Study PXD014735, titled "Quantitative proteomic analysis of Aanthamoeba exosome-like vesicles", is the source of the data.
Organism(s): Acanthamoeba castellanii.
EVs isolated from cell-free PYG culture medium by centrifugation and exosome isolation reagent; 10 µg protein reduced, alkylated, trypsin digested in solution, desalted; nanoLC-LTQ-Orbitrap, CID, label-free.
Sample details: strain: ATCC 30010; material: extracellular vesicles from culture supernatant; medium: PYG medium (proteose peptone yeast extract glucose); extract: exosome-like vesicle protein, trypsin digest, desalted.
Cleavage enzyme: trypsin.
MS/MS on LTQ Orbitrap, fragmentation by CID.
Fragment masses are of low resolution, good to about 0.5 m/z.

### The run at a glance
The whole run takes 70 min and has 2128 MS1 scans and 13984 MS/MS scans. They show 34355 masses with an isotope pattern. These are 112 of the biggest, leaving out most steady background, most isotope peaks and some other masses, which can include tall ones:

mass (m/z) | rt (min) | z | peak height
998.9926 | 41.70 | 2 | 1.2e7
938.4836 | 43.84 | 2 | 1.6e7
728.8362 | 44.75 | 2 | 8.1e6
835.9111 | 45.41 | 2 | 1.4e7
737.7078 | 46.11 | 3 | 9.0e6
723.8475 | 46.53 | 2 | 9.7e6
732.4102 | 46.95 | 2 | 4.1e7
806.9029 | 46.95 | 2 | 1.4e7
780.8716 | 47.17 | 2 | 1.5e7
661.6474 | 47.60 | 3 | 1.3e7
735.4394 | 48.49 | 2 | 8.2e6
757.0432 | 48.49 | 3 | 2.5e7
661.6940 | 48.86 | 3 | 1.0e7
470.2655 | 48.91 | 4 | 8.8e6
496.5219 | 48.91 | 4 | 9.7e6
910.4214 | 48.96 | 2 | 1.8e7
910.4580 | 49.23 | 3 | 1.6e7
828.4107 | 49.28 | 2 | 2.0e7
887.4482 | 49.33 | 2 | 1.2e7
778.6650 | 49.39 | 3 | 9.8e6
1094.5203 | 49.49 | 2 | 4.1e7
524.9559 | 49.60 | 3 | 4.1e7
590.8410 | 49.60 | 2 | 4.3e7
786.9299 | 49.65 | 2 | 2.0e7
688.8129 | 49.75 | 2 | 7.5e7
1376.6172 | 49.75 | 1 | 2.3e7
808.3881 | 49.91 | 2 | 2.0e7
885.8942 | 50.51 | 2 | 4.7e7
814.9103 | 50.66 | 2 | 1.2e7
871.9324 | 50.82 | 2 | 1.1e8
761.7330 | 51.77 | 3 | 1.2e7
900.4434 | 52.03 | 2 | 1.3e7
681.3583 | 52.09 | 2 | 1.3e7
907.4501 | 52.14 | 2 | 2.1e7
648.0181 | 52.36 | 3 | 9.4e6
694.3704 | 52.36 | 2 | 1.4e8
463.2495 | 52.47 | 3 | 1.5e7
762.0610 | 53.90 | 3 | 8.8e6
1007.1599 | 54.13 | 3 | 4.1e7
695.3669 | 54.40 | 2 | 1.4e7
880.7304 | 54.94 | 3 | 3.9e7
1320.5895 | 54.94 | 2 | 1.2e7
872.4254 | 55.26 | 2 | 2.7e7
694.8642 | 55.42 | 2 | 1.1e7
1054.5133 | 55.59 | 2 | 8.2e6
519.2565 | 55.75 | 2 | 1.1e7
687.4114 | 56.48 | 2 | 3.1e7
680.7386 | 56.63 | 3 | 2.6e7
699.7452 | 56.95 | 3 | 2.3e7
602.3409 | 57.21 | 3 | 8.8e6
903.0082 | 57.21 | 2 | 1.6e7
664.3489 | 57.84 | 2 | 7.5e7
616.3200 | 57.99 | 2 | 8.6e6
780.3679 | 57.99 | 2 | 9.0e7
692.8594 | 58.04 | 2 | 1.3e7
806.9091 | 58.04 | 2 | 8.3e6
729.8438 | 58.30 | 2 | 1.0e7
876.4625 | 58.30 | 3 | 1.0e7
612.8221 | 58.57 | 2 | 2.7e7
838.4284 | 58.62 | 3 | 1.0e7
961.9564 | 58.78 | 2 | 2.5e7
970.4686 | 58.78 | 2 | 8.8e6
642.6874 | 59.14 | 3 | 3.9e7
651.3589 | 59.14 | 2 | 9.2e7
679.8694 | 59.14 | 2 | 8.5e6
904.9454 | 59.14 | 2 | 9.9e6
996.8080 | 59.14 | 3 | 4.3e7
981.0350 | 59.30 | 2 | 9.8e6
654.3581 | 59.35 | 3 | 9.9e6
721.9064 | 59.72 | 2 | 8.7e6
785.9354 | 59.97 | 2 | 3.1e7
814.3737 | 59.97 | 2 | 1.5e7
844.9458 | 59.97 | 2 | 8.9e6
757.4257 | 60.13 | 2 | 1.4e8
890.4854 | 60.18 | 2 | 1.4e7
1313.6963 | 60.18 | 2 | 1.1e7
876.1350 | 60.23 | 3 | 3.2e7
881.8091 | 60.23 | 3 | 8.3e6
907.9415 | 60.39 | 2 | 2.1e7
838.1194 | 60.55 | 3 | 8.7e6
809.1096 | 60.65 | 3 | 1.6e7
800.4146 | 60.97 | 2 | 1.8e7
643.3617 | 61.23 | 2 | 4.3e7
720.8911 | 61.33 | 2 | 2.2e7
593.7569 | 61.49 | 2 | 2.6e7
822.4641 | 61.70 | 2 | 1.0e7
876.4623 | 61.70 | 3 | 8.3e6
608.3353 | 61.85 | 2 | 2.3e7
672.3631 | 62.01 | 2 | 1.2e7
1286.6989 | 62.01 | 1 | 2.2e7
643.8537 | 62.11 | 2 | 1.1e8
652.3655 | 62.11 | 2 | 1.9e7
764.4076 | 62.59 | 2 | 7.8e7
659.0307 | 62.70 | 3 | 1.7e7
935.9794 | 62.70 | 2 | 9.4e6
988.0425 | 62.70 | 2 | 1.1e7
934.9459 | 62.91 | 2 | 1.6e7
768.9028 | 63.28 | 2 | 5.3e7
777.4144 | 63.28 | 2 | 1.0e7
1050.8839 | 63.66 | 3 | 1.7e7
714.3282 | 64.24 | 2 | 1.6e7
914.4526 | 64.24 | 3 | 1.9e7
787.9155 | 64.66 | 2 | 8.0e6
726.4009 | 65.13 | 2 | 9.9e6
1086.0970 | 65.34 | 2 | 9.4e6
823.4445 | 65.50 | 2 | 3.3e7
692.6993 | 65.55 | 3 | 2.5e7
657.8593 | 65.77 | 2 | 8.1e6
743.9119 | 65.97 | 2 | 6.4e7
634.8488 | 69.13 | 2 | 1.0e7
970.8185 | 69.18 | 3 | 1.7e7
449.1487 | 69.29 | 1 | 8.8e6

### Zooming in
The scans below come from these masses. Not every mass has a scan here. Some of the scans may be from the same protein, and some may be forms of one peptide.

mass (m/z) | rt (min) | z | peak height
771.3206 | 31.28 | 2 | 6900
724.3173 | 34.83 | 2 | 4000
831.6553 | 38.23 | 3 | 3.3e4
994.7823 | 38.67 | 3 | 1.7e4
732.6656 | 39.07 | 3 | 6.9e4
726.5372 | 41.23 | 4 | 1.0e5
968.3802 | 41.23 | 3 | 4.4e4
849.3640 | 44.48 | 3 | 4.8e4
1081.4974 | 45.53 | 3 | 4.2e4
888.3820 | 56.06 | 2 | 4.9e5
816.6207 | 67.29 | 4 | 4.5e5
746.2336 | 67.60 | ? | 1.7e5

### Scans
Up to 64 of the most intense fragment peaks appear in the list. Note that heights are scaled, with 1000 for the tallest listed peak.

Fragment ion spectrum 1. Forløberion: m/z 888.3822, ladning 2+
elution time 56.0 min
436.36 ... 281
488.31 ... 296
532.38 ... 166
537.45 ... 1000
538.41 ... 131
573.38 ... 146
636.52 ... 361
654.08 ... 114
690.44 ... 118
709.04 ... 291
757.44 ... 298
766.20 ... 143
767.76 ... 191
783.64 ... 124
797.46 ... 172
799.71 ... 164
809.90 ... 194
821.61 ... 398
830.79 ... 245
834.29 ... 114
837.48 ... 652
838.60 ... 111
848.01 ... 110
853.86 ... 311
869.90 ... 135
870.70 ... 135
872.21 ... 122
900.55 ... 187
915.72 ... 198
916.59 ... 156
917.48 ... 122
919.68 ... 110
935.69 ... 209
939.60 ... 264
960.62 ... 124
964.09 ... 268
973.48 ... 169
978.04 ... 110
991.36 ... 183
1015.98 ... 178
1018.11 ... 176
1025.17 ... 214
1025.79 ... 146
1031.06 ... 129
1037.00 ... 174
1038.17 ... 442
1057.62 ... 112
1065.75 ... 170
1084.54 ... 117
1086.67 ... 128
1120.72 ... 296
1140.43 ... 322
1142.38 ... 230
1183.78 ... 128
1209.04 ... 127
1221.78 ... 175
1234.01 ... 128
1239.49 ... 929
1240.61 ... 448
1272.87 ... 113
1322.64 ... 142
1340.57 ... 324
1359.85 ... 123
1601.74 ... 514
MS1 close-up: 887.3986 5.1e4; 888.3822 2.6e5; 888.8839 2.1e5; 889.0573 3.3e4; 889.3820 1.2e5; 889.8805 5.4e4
Assignment: (ac)-SSEAASDFGDMVTNFR
Assignment confidence: 0.99
Also possible: none in contention
Peak assignments:
| m/z | ion |
|---|---|
| 436.36 | y3 |
| 537.45 | y4 |
| 636.52 | y5 |
| 939.60 | y8 |
| 1086.67 | y9 |
| 1359.85 | y12 |
| 488.31 | b5 |
| 690.44 | b7 |
| 837.48 | b8 |
| 1140.43 | b11 |
| 1239.49 | b12 |
| 1340.57 | b13 |
| 1601.74 | b15 |
| 991.36 | b10-H2O |
| 1322.64 | b13-H2O |
| 538.41 | y4 13C |
| 838.60 | b8 13C |
| 1240.61 | b12 13C |

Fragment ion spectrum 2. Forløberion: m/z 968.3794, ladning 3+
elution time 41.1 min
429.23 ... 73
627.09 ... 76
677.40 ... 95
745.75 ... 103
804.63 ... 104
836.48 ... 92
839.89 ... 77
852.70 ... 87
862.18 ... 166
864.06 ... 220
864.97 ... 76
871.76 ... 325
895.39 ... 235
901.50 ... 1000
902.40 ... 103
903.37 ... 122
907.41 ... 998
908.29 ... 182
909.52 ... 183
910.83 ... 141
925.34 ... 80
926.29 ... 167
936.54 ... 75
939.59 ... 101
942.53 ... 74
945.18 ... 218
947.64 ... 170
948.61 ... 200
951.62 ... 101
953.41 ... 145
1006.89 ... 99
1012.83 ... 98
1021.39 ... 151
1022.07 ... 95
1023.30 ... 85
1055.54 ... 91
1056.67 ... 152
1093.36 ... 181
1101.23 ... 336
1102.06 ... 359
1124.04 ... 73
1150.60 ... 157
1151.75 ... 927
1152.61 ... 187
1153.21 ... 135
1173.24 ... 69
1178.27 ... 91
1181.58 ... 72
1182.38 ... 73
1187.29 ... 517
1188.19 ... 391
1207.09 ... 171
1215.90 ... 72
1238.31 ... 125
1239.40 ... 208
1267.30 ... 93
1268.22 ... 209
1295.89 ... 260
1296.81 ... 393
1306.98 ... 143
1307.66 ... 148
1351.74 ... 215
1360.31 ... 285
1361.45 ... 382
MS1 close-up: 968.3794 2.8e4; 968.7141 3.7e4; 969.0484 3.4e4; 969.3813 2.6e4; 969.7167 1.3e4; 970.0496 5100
Assignment: ALEGC(cam)ATC(cam)FC(cam)EDHC(cam)HGPC(cam)QALHLC(cam)
Assignment confidence: 0.99
Also possible: none in contention
Peak assignments:
| m/z | ion |
|---|---|
| 429.23 | y3 |
| 901.50 | y7 |
| 1055.54 | y9 |
| 745.75 | y12^2 |
| 947.64 | y15^2 |
| 1021.39 | y16^2 |
| 1101.23 | y17^2 |
| 1151.75 | y18^2 |
| 1187.29 | y19^2 |
| 1267.30 | y20^2 |
| 1295.89 | y21^2 |
| 1360.31 | y22^2 |
| 907.41 | y22^3 |
| 953.41 | b16^2 |
| 1181.58 | b20^2 |
| 1238.31 | b21^2 |
| 1306.98 | b22^2 |
| 871.76 | b22^3 |
| 902.40 | y7 13C |

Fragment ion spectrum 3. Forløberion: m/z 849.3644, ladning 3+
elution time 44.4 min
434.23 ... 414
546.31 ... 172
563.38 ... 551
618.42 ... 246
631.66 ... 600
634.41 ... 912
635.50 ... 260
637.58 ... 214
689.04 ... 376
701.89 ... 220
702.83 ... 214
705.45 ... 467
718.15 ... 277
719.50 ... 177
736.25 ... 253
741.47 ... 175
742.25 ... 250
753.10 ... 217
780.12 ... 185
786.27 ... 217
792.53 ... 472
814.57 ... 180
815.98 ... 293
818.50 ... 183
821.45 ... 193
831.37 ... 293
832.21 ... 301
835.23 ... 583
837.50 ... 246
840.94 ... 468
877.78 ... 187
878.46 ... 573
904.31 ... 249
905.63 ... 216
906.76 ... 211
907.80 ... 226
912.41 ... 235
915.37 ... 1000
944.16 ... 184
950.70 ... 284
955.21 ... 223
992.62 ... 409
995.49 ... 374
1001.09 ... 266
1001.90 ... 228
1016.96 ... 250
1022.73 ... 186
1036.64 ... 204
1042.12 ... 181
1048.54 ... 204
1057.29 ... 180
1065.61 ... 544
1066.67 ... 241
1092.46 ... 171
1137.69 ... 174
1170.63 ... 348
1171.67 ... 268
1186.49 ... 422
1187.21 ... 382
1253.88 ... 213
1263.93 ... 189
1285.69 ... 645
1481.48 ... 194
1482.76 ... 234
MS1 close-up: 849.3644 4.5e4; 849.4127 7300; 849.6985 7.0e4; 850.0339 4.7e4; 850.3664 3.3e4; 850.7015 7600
Assignment: C(cam)SAQVTAC(cam)YEDPVC(cam)LSAAEC(cam)VR
Assignment confidence: 0.99
Also possible: none in contention
Peak assignments:
| m/z | ion |
|---|---|
| 434.23 | y3 |
| 563.38 | y4 |
| 634.41 | y5 |
| 705.45 | y6 |
| 792.53 | y7 |
| 905.63 | y8 |
| 1065.61 | y9 |
| 631.66 | y11^2 |
| 689.04 | y12^2 |
| 835.23 | y14^2 |
| 915.37 | y15^2 |
| 950.70 | y16^2 |
| 1001.09 | y17^2 |
| 546.31 | b5 |
| 878.46 | b8 |
| 1170.63 | b10 |
| 1285.69 | b11 |
| 741.47 | b13^2 |
| 821.45 | b14^2 |
| 992.62 | b18^2 |
| 1057.29 | b19^2 |
| 1186.49 | b21^2 |
| 635.50 | y5 13C |
| 1066.67 | y9 13C |
| 1171.67 | b10 13C |

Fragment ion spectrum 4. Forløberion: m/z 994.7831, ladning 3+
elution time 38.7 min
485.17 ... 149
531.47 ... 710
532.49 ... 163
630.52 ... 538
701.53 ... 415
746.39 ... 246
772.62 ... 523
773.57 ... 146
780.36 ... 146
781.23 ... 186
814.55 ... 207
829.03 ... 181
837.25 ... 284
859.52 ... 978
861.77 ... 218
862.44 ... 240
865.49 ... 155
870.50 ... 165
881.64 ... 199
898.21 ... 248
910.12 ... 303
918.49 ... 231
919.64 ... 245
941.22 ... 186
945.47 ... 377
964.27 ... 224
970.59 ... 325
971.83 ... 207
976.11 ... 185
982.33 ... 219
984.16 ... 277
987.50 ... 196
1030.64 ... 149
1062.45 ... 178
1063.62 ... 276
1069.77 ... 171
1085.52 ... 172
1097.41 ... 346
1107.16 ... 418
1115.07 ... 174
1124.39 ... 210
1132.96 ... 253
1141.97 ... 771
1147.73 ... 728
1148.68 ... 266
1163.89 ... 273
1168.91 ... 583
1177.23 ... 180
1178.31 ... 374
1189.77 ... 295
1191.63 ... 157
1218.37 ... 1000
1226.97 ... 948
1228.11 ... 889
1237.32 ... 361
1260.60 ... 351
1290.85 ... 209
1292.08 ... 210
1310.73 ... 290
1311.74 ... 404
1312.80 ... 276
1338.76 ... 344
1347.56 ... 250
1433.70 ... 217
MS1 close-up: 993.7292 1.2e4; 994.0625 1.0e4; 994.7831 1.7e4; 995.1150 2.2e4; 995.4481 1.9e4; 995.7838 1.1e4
Assignment: GSHVEYNSADEAGNQLYC(cam)QSAAVQIDR
Assignment confidence: 0.99
Also possible: none in contention
Peak assignments:
| m/z | ion |
|---|---|
| 531.47 | y4 |
| 630.52 | y5 |
| 701.53 | y6 |
| 772.62 | y7 |
| 859.52 | y8 |
| 987.50 | y9 |
| 1147.73 | y10 |
| 1310.73 | y11 |
| 1237.32 | y22^2 |
| 976.11 | y26^3 |
| 945.47 | b9 |
| 1189.77 | b11 |
| 1260.60 | b12 |
| 780.36 | b15^2 |
| 837.25 | b16^2 |
| 918.49 | b17^2 |
| 1062.45 | b19^2 |
| 1177.23 | b22^2 |
| 1226.97 | b23^2 |
| 1290.85 | b24^2 |
| 1347.56 | b25^2 |
| 532.49 | y4 13C |
| 773.57 | y7 13C |
| 1148.68 | y10 13C |

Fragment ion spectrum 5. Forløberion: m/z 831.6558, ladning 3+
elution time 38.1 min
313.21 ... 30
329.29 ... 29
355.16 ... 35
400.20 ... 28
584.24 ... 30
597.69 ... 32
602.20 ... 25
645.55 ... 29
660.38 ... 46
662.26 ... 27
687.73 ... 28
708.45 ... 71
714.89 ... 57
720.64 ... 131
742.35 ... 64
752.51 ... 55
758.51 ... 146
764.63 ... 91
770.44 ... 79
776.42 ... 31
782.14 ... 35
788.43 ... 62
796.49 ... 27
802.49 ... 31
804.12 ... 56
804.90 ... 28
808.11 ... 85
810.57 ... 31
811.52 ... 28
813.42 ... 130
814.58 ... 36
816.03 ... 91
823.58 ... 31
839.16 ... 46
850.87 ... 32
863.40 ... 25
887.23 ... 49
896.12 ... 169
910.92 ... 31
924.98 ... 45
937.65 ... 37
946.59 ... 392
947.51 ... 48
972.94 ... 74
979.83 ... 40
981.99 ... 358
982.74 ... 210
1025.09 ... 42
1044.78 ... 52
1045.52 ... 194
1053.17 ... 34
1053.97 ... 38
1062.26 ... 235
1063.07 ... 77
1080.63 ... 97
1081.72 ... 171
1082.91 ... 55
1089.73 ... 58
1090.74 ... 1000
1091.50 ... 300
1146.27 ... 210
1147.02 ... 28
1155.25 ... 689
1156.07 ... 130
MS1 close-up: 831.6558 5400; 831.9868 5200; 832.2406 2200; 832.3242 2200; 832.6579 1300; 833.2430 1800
Compared with scan 2, the neutral mass is about 410.17 Da lighter. Shifted by that mass, divided by the ion's charge: that scan's y15^2 to 742.35 (y12^2 here), y16^2 to 816.03 (y13^2 here), y17^2 to 896.12 (y14^2 here), y18^2 to 946.59 (y15^2 here), y19^2 to 981.99 (y16^2 here).
Assignment: ALEGC(cam)ATC(cam)FC(cam)EDHC(cam)HGPC(cam)QAL
Assignment confidence: 0.99
Also possible: none in contention
Peak assignments:
| m/z | ion |
|---|---|
| 742.35 | y12^2 |
| 816.03 | y13^2 |
| 896.12 | y14^2 |
| 946.59 | y15^2 |
| 981.99 | y16^2 |
| 1062.26 | y17^2 |
| 1090.74 | y18^2 |
| 1155.25 | y19^2 |
| 808.11 | y20^3 |
| 602.20 | b6 |
| 863.40 | b8 |
| 776.42 | b13^2 |
| 924.98 | b15^2 |
| 313.21 | y3-H2O |
| 584.24 | b6-H2O |
| 1081.72 | b18^2 or y18-H2O^2 |
| 1146.27 | b19^2 or y19-H2O^2 |

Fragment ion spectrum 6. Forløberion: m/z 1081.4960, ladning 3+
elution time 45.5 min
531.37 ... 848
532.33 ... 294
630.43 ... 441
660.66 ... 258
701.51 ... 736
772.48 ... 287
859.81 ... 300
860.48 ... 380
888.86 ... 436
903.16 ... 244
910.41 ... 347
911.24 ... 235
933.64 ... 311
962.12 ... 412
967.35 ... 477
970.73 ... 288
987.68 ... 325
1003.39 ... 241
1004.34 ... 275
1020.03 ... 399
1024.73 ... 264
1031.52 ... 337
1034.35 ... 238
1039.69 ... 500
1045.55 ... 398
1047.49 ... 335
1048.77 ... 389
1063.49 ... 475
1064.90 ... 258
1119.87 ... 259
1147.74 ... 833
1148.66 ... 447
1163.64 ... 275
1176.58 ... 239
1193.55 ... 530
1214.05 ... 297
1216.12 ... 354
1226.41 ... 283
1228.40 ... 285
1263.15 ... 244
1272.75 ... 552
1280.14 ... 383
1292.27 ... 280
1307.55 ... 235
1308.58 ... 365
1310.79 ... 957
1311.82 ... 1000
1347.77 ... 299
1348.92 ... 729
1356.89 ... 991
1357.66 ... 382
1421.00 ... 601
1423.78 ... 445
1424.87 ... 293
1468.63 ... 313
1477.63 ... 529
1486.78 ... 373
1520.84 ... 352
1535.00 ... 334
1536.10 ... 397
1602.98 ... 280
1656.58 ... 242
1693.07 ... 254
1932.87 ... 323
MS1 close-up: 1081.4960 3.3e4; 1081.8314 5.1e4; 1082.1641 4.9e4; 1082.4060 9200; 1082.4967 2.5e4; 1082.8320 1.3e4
Against scan 4, this peptide measures about 260.14 Da heavier. The peaks in common include scan 4's y4, y5, y6, y7, y9, y10 and y11. Shifted by that mass, divided by the ion's charge: that scan's b12 to 1520.84 (b14 here), b15^2 to 910.41 (b17^2 here), b16^2 to 967.35 (b18^2 here), b17^2 to 1048.77 (b19^2 here), b22^2 to 1307.55 (b24^2 here).
Assignment: LFGSHVEYNSADEAGNQLYC(cam)QSAAVQIDR
Assignment confidence: 0.99
Also possible: none in contention
Peak assignments:
| m/z | ion |
|---|---|
| 531.37 | y4 |
| 630.43 | y5 |
| 701.51 | y6 |
| 772.48 | y7 |
| 987.68 | y9 |
| 1147.74 | y10 |
| 1310.79 | y11 |
| 1423.78 | y12 |
| 962.12 | y17^2 |
| 933.64 | b8 |
| 1047.49 | b9 |
| 1520.84 | b14 |
| 910.41 | b17^2 |
| 1932.87 | b18 |
| 967.35 | b18^2 |
| 1048.77 | b19^2 |
| 1307.55 | b24^2 |
| 1356.89 | b25^2 |
| 1421.00 | b26^2 |
| 1477.63 | b27^2 |
| 1535.00 | b28^2 |
| 1039.69 | b19-H2O^2 |
| 1347.77 | b25-H2O^2 |
| 1119.87 | b20-H2O^2 or b20-NH3^2 |
| 532.33 | y4 13C |
| 1148.66 | y10 13C |
| 1424.87 | y12 13C |

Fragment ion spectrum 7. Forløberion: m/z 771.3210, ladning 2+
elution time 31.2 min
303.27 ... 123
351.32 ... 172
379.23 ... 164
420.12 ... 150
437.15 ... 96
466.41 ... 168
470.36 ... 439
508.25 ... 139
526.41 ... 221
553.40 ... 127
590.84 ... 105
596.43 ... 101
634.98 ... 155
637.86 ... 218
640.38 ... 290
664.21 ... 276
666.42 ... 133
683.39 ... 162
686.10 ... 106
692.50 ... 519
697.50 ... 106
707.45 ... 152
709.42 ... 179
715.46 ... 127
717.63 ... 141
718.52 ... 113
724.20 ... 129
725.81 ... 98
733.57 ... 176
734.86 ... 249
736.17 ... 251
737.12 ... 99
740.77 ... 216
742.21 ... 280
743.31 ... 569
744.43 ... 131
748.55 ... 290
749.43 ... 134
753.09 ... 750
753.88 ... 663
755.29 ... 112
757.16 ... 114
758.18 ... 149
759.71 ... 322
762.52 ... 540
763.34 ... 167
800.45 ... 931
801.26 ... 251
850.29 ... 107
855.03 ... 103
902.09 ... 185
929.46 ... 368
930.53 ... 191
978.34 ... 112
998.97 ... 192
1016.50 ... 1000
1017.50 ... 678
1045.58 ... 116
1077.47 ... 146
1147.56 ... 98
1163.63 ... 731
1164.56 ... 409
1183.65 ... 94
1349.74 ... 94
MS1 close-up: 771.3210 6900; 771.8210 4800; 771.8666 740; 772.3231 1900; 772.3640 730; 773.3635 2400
Assignment: no confident match

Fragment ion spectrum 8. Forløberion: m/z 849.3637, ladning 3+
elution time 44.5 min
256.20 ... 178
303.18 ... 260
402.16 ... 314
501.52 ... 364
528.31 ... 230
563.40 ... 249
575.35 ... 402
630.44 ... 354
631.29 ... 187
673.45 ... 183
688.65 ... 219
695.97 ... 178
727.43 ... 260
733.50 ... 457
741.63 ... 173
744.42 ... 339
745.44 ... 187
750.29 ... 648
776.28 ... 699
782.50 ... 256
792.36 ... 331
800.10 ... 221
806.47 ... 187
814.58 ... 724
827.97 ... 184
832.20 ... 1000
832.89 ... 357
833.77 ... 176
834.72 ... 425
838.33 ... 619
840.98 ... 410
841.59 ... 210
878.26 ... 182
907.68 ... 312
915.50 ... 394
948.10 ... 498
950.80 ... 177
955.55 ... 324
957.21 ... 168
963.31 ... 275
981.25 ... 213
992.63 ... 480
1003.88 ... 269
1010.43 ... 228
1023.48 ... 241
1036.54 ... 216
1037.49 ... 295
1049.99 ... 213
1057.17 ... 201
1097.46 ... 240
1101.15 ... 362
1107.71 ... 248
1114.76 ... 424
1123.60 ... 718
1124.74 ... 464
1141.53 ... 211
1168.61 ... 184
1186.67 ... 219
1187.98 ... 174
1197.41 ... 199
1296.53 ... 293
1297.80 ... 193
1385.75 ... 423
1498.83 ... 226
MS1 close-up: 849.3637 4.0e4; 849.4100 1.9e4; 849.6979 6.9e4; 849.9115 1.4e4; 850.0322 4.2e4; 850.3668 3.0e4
Same precursor as scan 3 and at about the same time. Shared peaks include scan 3's b13^2, b18^2, b19^2, b21^2, y4, y7, y12^2 and y16^2.
Assignment: C(cam)SAQVTAC(cam)YEDPVC(cam)LSAAEC(cam)VR
Assignment confidence: 0.90
Also possible: none in contention
Peak assignments:
| m/z | ion |
|---|---|
| 563.40 | y4 |
| 792.36 | y7 |
| 688.65 | y12^2 |
| 834.72 | y14^2 |
| 950.80 | y16^2 |
| 1114.76 | y19^2 |
| 878.26 | b8 |
| 741.63 | b13^2 |
| 957.21 | b17^2 |
| 992.63 | b18^2 |
| 1057.17 | b19^2 |
| 1186.67 | b21^2 |
| 256.20 | y2-H2O |
| 528.31 | b5-H2O |
| 1023.48 | b9-H2O |
| 948.10 | b17-H2O^2 |

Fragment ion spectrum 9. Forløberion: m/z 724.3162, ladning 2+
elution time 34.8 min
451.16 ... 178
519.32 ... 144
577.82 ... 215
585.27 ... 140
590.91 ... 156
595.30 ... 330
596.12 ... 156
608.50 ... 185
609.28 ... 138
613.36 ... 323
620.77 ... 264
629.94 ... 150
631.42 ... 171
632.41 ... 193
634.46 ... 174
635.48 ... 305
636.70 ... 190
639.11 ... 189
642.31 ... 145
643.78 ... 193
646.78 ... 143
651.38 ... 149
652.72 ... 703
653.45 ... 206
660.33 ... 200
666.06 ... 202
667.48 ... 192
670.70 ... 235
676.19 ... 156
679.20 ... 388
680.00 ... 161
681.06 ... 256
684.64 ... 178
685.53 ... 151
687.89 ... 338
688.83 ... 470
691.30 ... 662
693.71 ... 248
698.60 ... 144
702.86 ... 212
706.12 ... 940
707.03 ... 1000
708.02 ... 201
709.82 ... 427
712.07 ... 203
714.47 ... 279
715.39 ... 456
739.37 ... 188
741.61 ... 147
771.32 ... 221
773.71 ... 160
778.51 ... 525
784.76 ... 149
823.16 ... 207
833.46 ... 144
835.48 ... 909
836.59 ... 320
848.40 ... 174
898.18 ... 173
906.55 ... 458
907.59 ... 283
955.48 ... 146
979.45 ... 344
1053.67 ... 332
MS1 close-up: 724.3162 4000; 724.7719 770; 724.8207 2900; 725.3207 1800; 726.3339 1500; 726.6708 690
Assignment: GSSYFAGSGDMNVR
Assignment confidence: 0.99
Also possible: none in contention
Peak assignments:
| m/z | ion |
|---|---|
| 519.32 | y4 |
| 634.46 | y5 |
| 691.30 | y6 |
| 778.51 | y7 |
| 835.48 | y8 |
| 906.55 | y9 |
| 1053.67 | y10 |
| 652.72 | y12^2 |
| 613.36 | b6 |
| 595.30 | b6-H2O |
| 715.39 | p-H2O^2 |
| 596.12 | b6-H2O 13C |
| 836.59 | y8 13C |
| 907.59 | y9 13C |

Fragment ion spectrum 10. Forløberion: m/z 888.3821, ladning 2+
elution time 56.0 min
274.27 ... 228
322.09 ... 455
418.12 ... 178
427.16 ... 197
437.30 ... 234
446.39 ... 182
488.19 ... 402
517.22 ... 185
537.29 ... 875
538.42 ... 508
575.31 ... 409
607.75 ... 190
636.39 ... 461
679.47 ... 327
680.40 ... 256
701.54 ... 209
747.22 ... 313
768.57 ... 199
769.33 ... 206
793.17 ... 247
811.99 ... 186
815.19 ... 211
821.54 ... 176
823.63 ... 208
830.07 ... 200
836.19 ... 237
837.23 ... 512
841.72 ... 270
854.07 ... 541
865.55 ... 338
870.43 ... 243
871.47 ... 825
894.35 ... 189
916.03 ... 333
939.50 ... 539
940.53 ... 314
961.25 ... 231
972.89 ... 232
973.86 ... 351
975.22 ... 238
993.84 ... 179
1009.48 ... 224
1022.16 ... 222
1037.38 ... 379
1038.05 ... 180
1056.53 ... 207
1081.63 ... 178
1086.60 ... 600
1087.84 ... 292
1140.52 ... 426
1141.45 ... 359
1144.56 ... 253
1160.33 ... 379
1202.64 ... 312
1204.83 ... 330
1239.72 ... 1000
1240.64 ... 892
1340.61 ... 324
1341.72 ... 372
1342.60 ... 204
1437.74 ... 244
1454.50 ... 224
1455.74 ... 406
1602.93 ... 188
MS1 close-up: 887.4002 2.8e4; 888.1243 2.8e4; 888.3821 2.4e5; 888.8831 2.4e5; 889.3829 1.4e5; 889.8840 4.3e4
The same precursor as scan 1 and at about the same time. Recurring here: scan 1's b5, b11, b13, y4, y5, y8 and y9.
Assignment: (ac)-SSEAASDFGDMVTNFR
Assignment confidence: 0.99
Also possible: none in contention
Peak assignments:
| m/z | ion |
|---|---|
| 322.09 | y2 |
| 537.29 | y4 |
| 636.39 | y5 |
| 939.50 | y8 |
| 1086.60 | y9 |
| 488.19 | b5 |
| 575.31 | b6 |
| 894.35 | b9 |
| 1009.48 | b10 |
| 1140.52 | b11 |
| 1340.61 | b13 |
| 1454.50 | b14 |
| 940.53 | y8 13C |
| 1141.45 | b11 13C |

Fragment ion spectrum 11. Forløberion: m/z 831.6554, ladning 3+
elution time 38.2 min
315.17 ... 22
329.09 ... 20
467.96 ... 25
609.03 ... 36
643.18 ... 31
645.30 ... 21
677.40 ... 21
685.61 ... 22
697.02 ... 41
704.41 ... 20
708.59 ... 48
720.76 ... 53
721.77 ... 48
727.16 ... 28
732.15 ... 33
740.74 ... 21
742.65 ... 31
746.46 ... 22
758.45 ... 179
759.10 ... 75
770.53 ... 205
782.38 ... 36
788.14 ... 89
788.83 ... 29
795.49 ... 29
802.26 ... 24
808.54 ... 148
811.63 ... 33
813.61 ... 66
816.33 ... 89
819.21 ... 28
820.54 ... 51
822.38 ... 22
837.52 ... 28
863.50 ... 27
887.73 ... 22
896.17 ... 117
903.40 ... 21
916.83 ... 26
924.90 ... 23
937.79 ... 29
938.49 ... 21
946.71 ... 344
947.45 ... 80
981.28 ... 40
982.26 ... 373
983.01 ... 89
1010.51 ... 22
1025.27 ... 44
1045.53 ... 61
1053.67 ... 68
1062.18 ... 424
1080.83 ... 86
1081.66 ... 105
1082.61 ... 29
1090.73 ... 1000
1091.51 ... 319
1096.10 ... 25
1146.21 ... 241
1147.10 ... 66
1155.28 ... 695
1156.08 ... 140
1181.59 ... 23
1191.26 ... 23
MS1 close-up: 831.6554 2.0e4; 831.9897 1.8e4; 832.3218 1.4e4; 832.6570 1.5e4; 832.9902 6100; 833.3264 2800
Same precursor as scan 5 and at about the same time. Shared peaks include scan 5's b8, b15^2, y14^2, y15^2, y16^2, y17^2, y18^2 and y19^2.
Assignment: ALEGC(cam)ATC(cam)FC(cam)EDHC(cam)HGPC(cam)QAL
Assignment confidence: 0.99
Also possible: none in contention
Peak assignments:
| m/z | ion |
|---|---|
| 645.30 | y6 |
| 782.38 | y7 |
| 896.17 | y14^2 |
| 946.71 | y15^2 |
| 982.26 | y16^2 |
| 1062.18 | y17^2 |
| 1090.73 | y18^2 |
| 1155.28 | y19^2 |
| 770.53 | y19^3 |
| 863.50 | b8 |
| 1010.51 | b9 |
| 924.90 | b15^2 |
| 1181.59 | b20^2 |
| 788.14 | b20^3 |
| 758.45 | b19-H2O^3 |
| 1081.66 | y18-H2O^2 or b18^2 |
| 1146.21 | b19^2 or y19-H2O^2 |

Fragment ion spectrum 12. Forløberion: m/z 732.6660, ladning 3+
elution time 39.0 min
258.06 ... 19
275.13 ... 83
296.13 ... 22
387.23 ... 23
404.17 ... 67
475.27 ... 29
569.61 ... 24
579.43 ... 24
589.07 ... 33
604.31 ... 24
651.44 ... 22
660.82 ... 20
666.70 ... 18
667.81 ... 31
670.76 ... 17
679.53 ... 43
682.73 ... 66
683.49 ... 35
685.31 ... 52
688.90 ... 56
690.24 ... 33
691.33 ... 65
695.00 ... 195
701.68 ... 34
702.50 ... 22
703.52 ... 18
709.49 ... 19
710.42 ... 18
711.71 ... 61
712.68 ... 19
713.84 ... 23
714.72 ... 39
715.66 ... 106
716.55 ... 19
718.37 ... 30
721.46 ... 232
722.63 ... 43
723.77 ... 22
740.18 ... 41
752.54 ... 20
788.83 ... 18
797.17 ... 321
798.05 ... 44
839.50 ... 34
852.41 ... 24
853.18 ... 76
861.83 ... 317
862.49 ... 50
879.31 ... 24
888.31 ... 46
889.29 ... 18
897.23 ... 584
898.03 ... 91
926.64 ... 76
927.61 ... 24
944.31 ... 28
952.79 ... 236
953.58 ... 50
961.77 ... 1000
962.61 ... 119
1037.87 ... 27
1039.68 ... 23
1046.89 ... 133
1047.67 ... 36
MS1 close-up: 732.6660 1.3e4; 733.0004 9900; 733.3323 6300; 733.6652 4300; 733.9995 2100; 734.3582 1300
Assignment: NC(cam)EAENGGGMHISSTYTVLR
Assignment confidence: 0.99
Also possible: none in contention
Peak assignments:
| m/z | ion |
|---|---|
| 651.44 | y5 |
| 752.54 | y6 |
| 839.50 | y7 |
| 926.64 | y8 |
| 1039.68 | y9 |
| 589.07 | y10^2 |
| 797.17 | y15^2 |
| 861.83 | y16^2 |
| 897.23 | y17^2 |
| 961.77 | y18^2 |
| 695.00 | y19^3 |
| 275.13 | b2 |
| 404.17 | b3 |
| 475.27 | b4 |
| 604.31 | b5 |
| 718.37 | b6 |
| 579.43 | b11^2 |
| 679.53 | b13^2 |
| 952.79 | y18-H2O^2 or y18-NH3^2 |
| 927.61 | y8 13C |

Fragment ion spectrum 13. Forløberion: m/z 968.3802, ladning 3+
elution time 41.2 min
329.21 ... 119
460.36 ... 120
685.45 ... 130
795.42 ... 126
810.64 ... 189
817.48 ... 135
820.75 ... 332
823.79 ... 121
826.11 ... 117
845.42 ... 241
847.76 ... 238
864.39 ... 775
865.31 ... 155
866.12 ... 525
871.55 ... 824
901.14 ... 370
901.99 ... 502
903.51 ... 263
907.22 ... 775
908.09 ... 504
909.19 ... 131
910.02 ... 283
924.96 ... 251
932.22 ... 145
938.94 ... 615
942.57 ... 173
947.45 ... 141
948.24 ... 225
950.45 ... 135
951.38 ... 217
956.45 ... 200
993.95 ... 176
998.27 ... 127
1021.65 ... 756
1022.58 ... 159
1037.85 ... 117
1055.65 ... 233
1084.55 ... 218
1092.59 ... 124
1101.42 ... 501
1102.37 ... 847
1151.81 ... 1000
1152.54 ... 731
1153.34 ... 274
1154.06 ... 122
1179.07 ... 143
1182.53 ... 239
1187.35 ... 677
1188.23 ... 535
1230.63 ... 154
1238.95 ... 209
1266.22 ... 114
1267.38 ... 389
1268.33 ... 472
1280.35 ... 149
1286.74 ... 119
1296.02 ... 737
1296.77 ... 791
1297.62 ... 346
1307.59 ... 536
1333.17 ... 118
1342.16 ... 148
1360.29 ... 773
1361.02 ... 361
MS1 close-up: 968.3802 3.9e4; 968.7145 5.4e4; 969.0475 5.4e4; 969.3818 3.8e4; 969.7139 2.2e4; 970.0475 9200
Same precursor as scan 2 and at about the same time. The peaks in common include scan 2's b22^3, y9, y15^2, y18^2, y19^2, y20^2, y22^2 and y22^3.
Assignment: ALEGC(cam)ATC(cam)FC(cam)EDHC(cam)HGPC(cam)QALHLC(cam)
Assignment confidence: 0.90
Also possible: none in contention
Peak assignments:
| m/z | ion |
|---|---|
| 998.27 | y8 |
| 1055.65 | y9 |
| 947.45 | y15^2 |
| 1151.81 | y18^2 |
| 1187.35 | y19^2 |
| 1267.38 | y20^2 |
| 864.39 | y21^3 |
| 1360.29 | y22^2 |
| 907.22 | y22^3 |
| 924.96 | b15^2 |
| 871.55 | b22^3 |
| 685.45 | b7-H2O |
| 845.42 | b8-H2O or y20^3 |
| 901.14 | y7 or y22-H2O^3 |

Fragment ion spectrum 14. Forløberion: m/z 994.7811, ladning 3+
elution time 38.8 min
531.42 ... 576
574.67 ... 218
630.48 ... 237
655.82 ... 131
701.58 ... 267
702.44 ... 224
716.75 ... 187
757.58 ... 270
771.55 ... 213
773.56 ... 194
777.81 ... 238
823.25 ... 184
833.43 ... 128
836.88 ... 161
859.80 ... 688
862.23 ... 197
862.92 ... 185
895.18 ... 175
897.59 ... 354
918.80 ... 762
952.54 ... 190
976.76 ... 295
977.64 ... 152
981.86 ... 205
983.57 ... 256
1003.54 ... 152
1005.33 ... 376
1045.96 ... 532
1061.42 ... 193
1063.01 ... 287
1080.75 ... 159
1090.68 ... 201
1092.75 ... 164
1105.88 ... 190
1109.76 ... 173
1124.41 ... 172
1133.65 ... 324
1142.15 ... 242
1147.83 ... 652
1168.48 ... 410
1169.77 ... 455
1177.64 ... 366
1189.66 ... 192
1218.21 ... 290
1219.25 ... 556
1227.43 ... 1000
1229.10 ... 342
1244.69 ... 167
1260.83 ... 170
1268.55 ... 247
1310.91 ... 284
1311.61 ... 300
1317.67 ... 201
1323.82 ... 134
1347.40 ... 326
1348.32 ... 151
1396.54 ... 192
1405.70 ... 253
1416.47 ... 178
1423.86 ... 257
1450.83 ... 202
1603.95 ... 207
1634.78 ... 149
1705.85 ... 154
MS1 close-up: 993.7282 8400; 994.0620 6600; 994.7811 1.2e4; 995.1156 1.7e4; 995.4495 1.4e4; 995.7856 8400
Same precursor as scan 4 and at about the same time. The peaks in common include that scan's b17^2, b25^2, y4, y5, y6, y8, y10 and y11.
Assignment: GSHVEYNSADEAGNQLYC(cam)QSAAVQIDR
Assignment confidence: 0.99
Also possible: none in contention
Peak assignments:
| m/z | ion |
|---|---|
| 531.42 | y4 |
| 630.48 | y5 |
| 701.58 | y6 |
| 859.80 | y8 |
| 1147.83 | y10 |
| 574.67 | y10^2 |
| 1310.91 | y11 |
| 1423.86 | y12 |
| 833.43 | y14^2 |
| 862.23 | y15^2 |
| 897.59 | y16^2 |
| 1189.66 | b11 |
| 1260.83 | b12 |
| 1317.67 | b13 |
| 716.75 | b14^2 |
| 918.80 | b17^2 |
| 1347.40 | b25^2 |
| 771.55 | b15-H2O^2 |
| 1168.48 | b22-H2O^2 |

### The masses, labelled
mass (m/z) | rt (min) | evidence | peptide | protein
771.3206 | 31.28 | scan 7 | no label | -
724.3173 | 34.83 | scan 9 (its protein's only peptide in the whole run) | GSSYFAGSGDMNVR | Uncharacterized protein (L8GD08) (rests on one peptide)
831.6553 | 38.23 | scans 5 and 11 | ALEGC(cam)ATC(cam)FC(cam)EDHC(cam)HGPC(cam)QAL | Acanthaporin domain-containing protein (L8H907)
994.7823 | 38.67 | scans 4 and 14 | GSHVEYNSADEAGNQLYC(cam)QSAAVQIDR | Polymorphic outer membrane protein (L8H8L9)
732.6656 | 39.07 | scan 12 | NC(cam)EAENGGGMHISSTYTVLR | Polymorphic outer membrane protein (L8H8L9)
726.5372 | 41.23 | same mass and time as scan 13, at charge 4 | ALEGC(cam)ATC(cam)FC(cam)EDHC(cam)HGPC(cam)QALHLC(cam) | Acanthaporin domain-containing protein (L8H907)
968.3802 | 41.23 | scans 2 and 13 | ALEGC(cam)ATC(cam)FC(cam)EDHC(cam)HGPC(cam)QALHLC(cam) | Acanthaporin domain-containing protein (L8H907)
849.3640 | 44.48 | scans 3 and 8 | C(cam)SAQVTAC(cam)YEDPVC(cam)LSAAEC(cam)VR | Acanthaporin domain-containing protein (L8H907)
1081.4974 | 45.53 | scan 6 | LFGSHVEYNSADEAGNQLYC(cam)QSAAVQIDR | Polymorphic outer membrane protein (L8H8L9)
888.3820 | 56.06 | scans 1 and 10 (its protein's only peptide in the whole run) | (ac)-SSEAASDFGDMVTNFR | Transmembrane protein (L8GN49) (rests on one peptide)
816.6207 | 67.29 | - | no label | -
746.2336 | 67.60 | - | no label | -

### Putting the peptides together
- Scans 2, 3, 5, 8, 11 and 13: 3 peptides of Acanthaporin domain-containing protein (ACA1_325760, L8H907). These scans cover residues 33-54 and 143-166 of its 166 residues.
- Scans 4, 6, 12 and 14: 3 peptides of Polymorphic outer membrane protein (ACA1_343130, L8H8L9). These scans cover residues 8-27 and 78-106 of its 159 residues.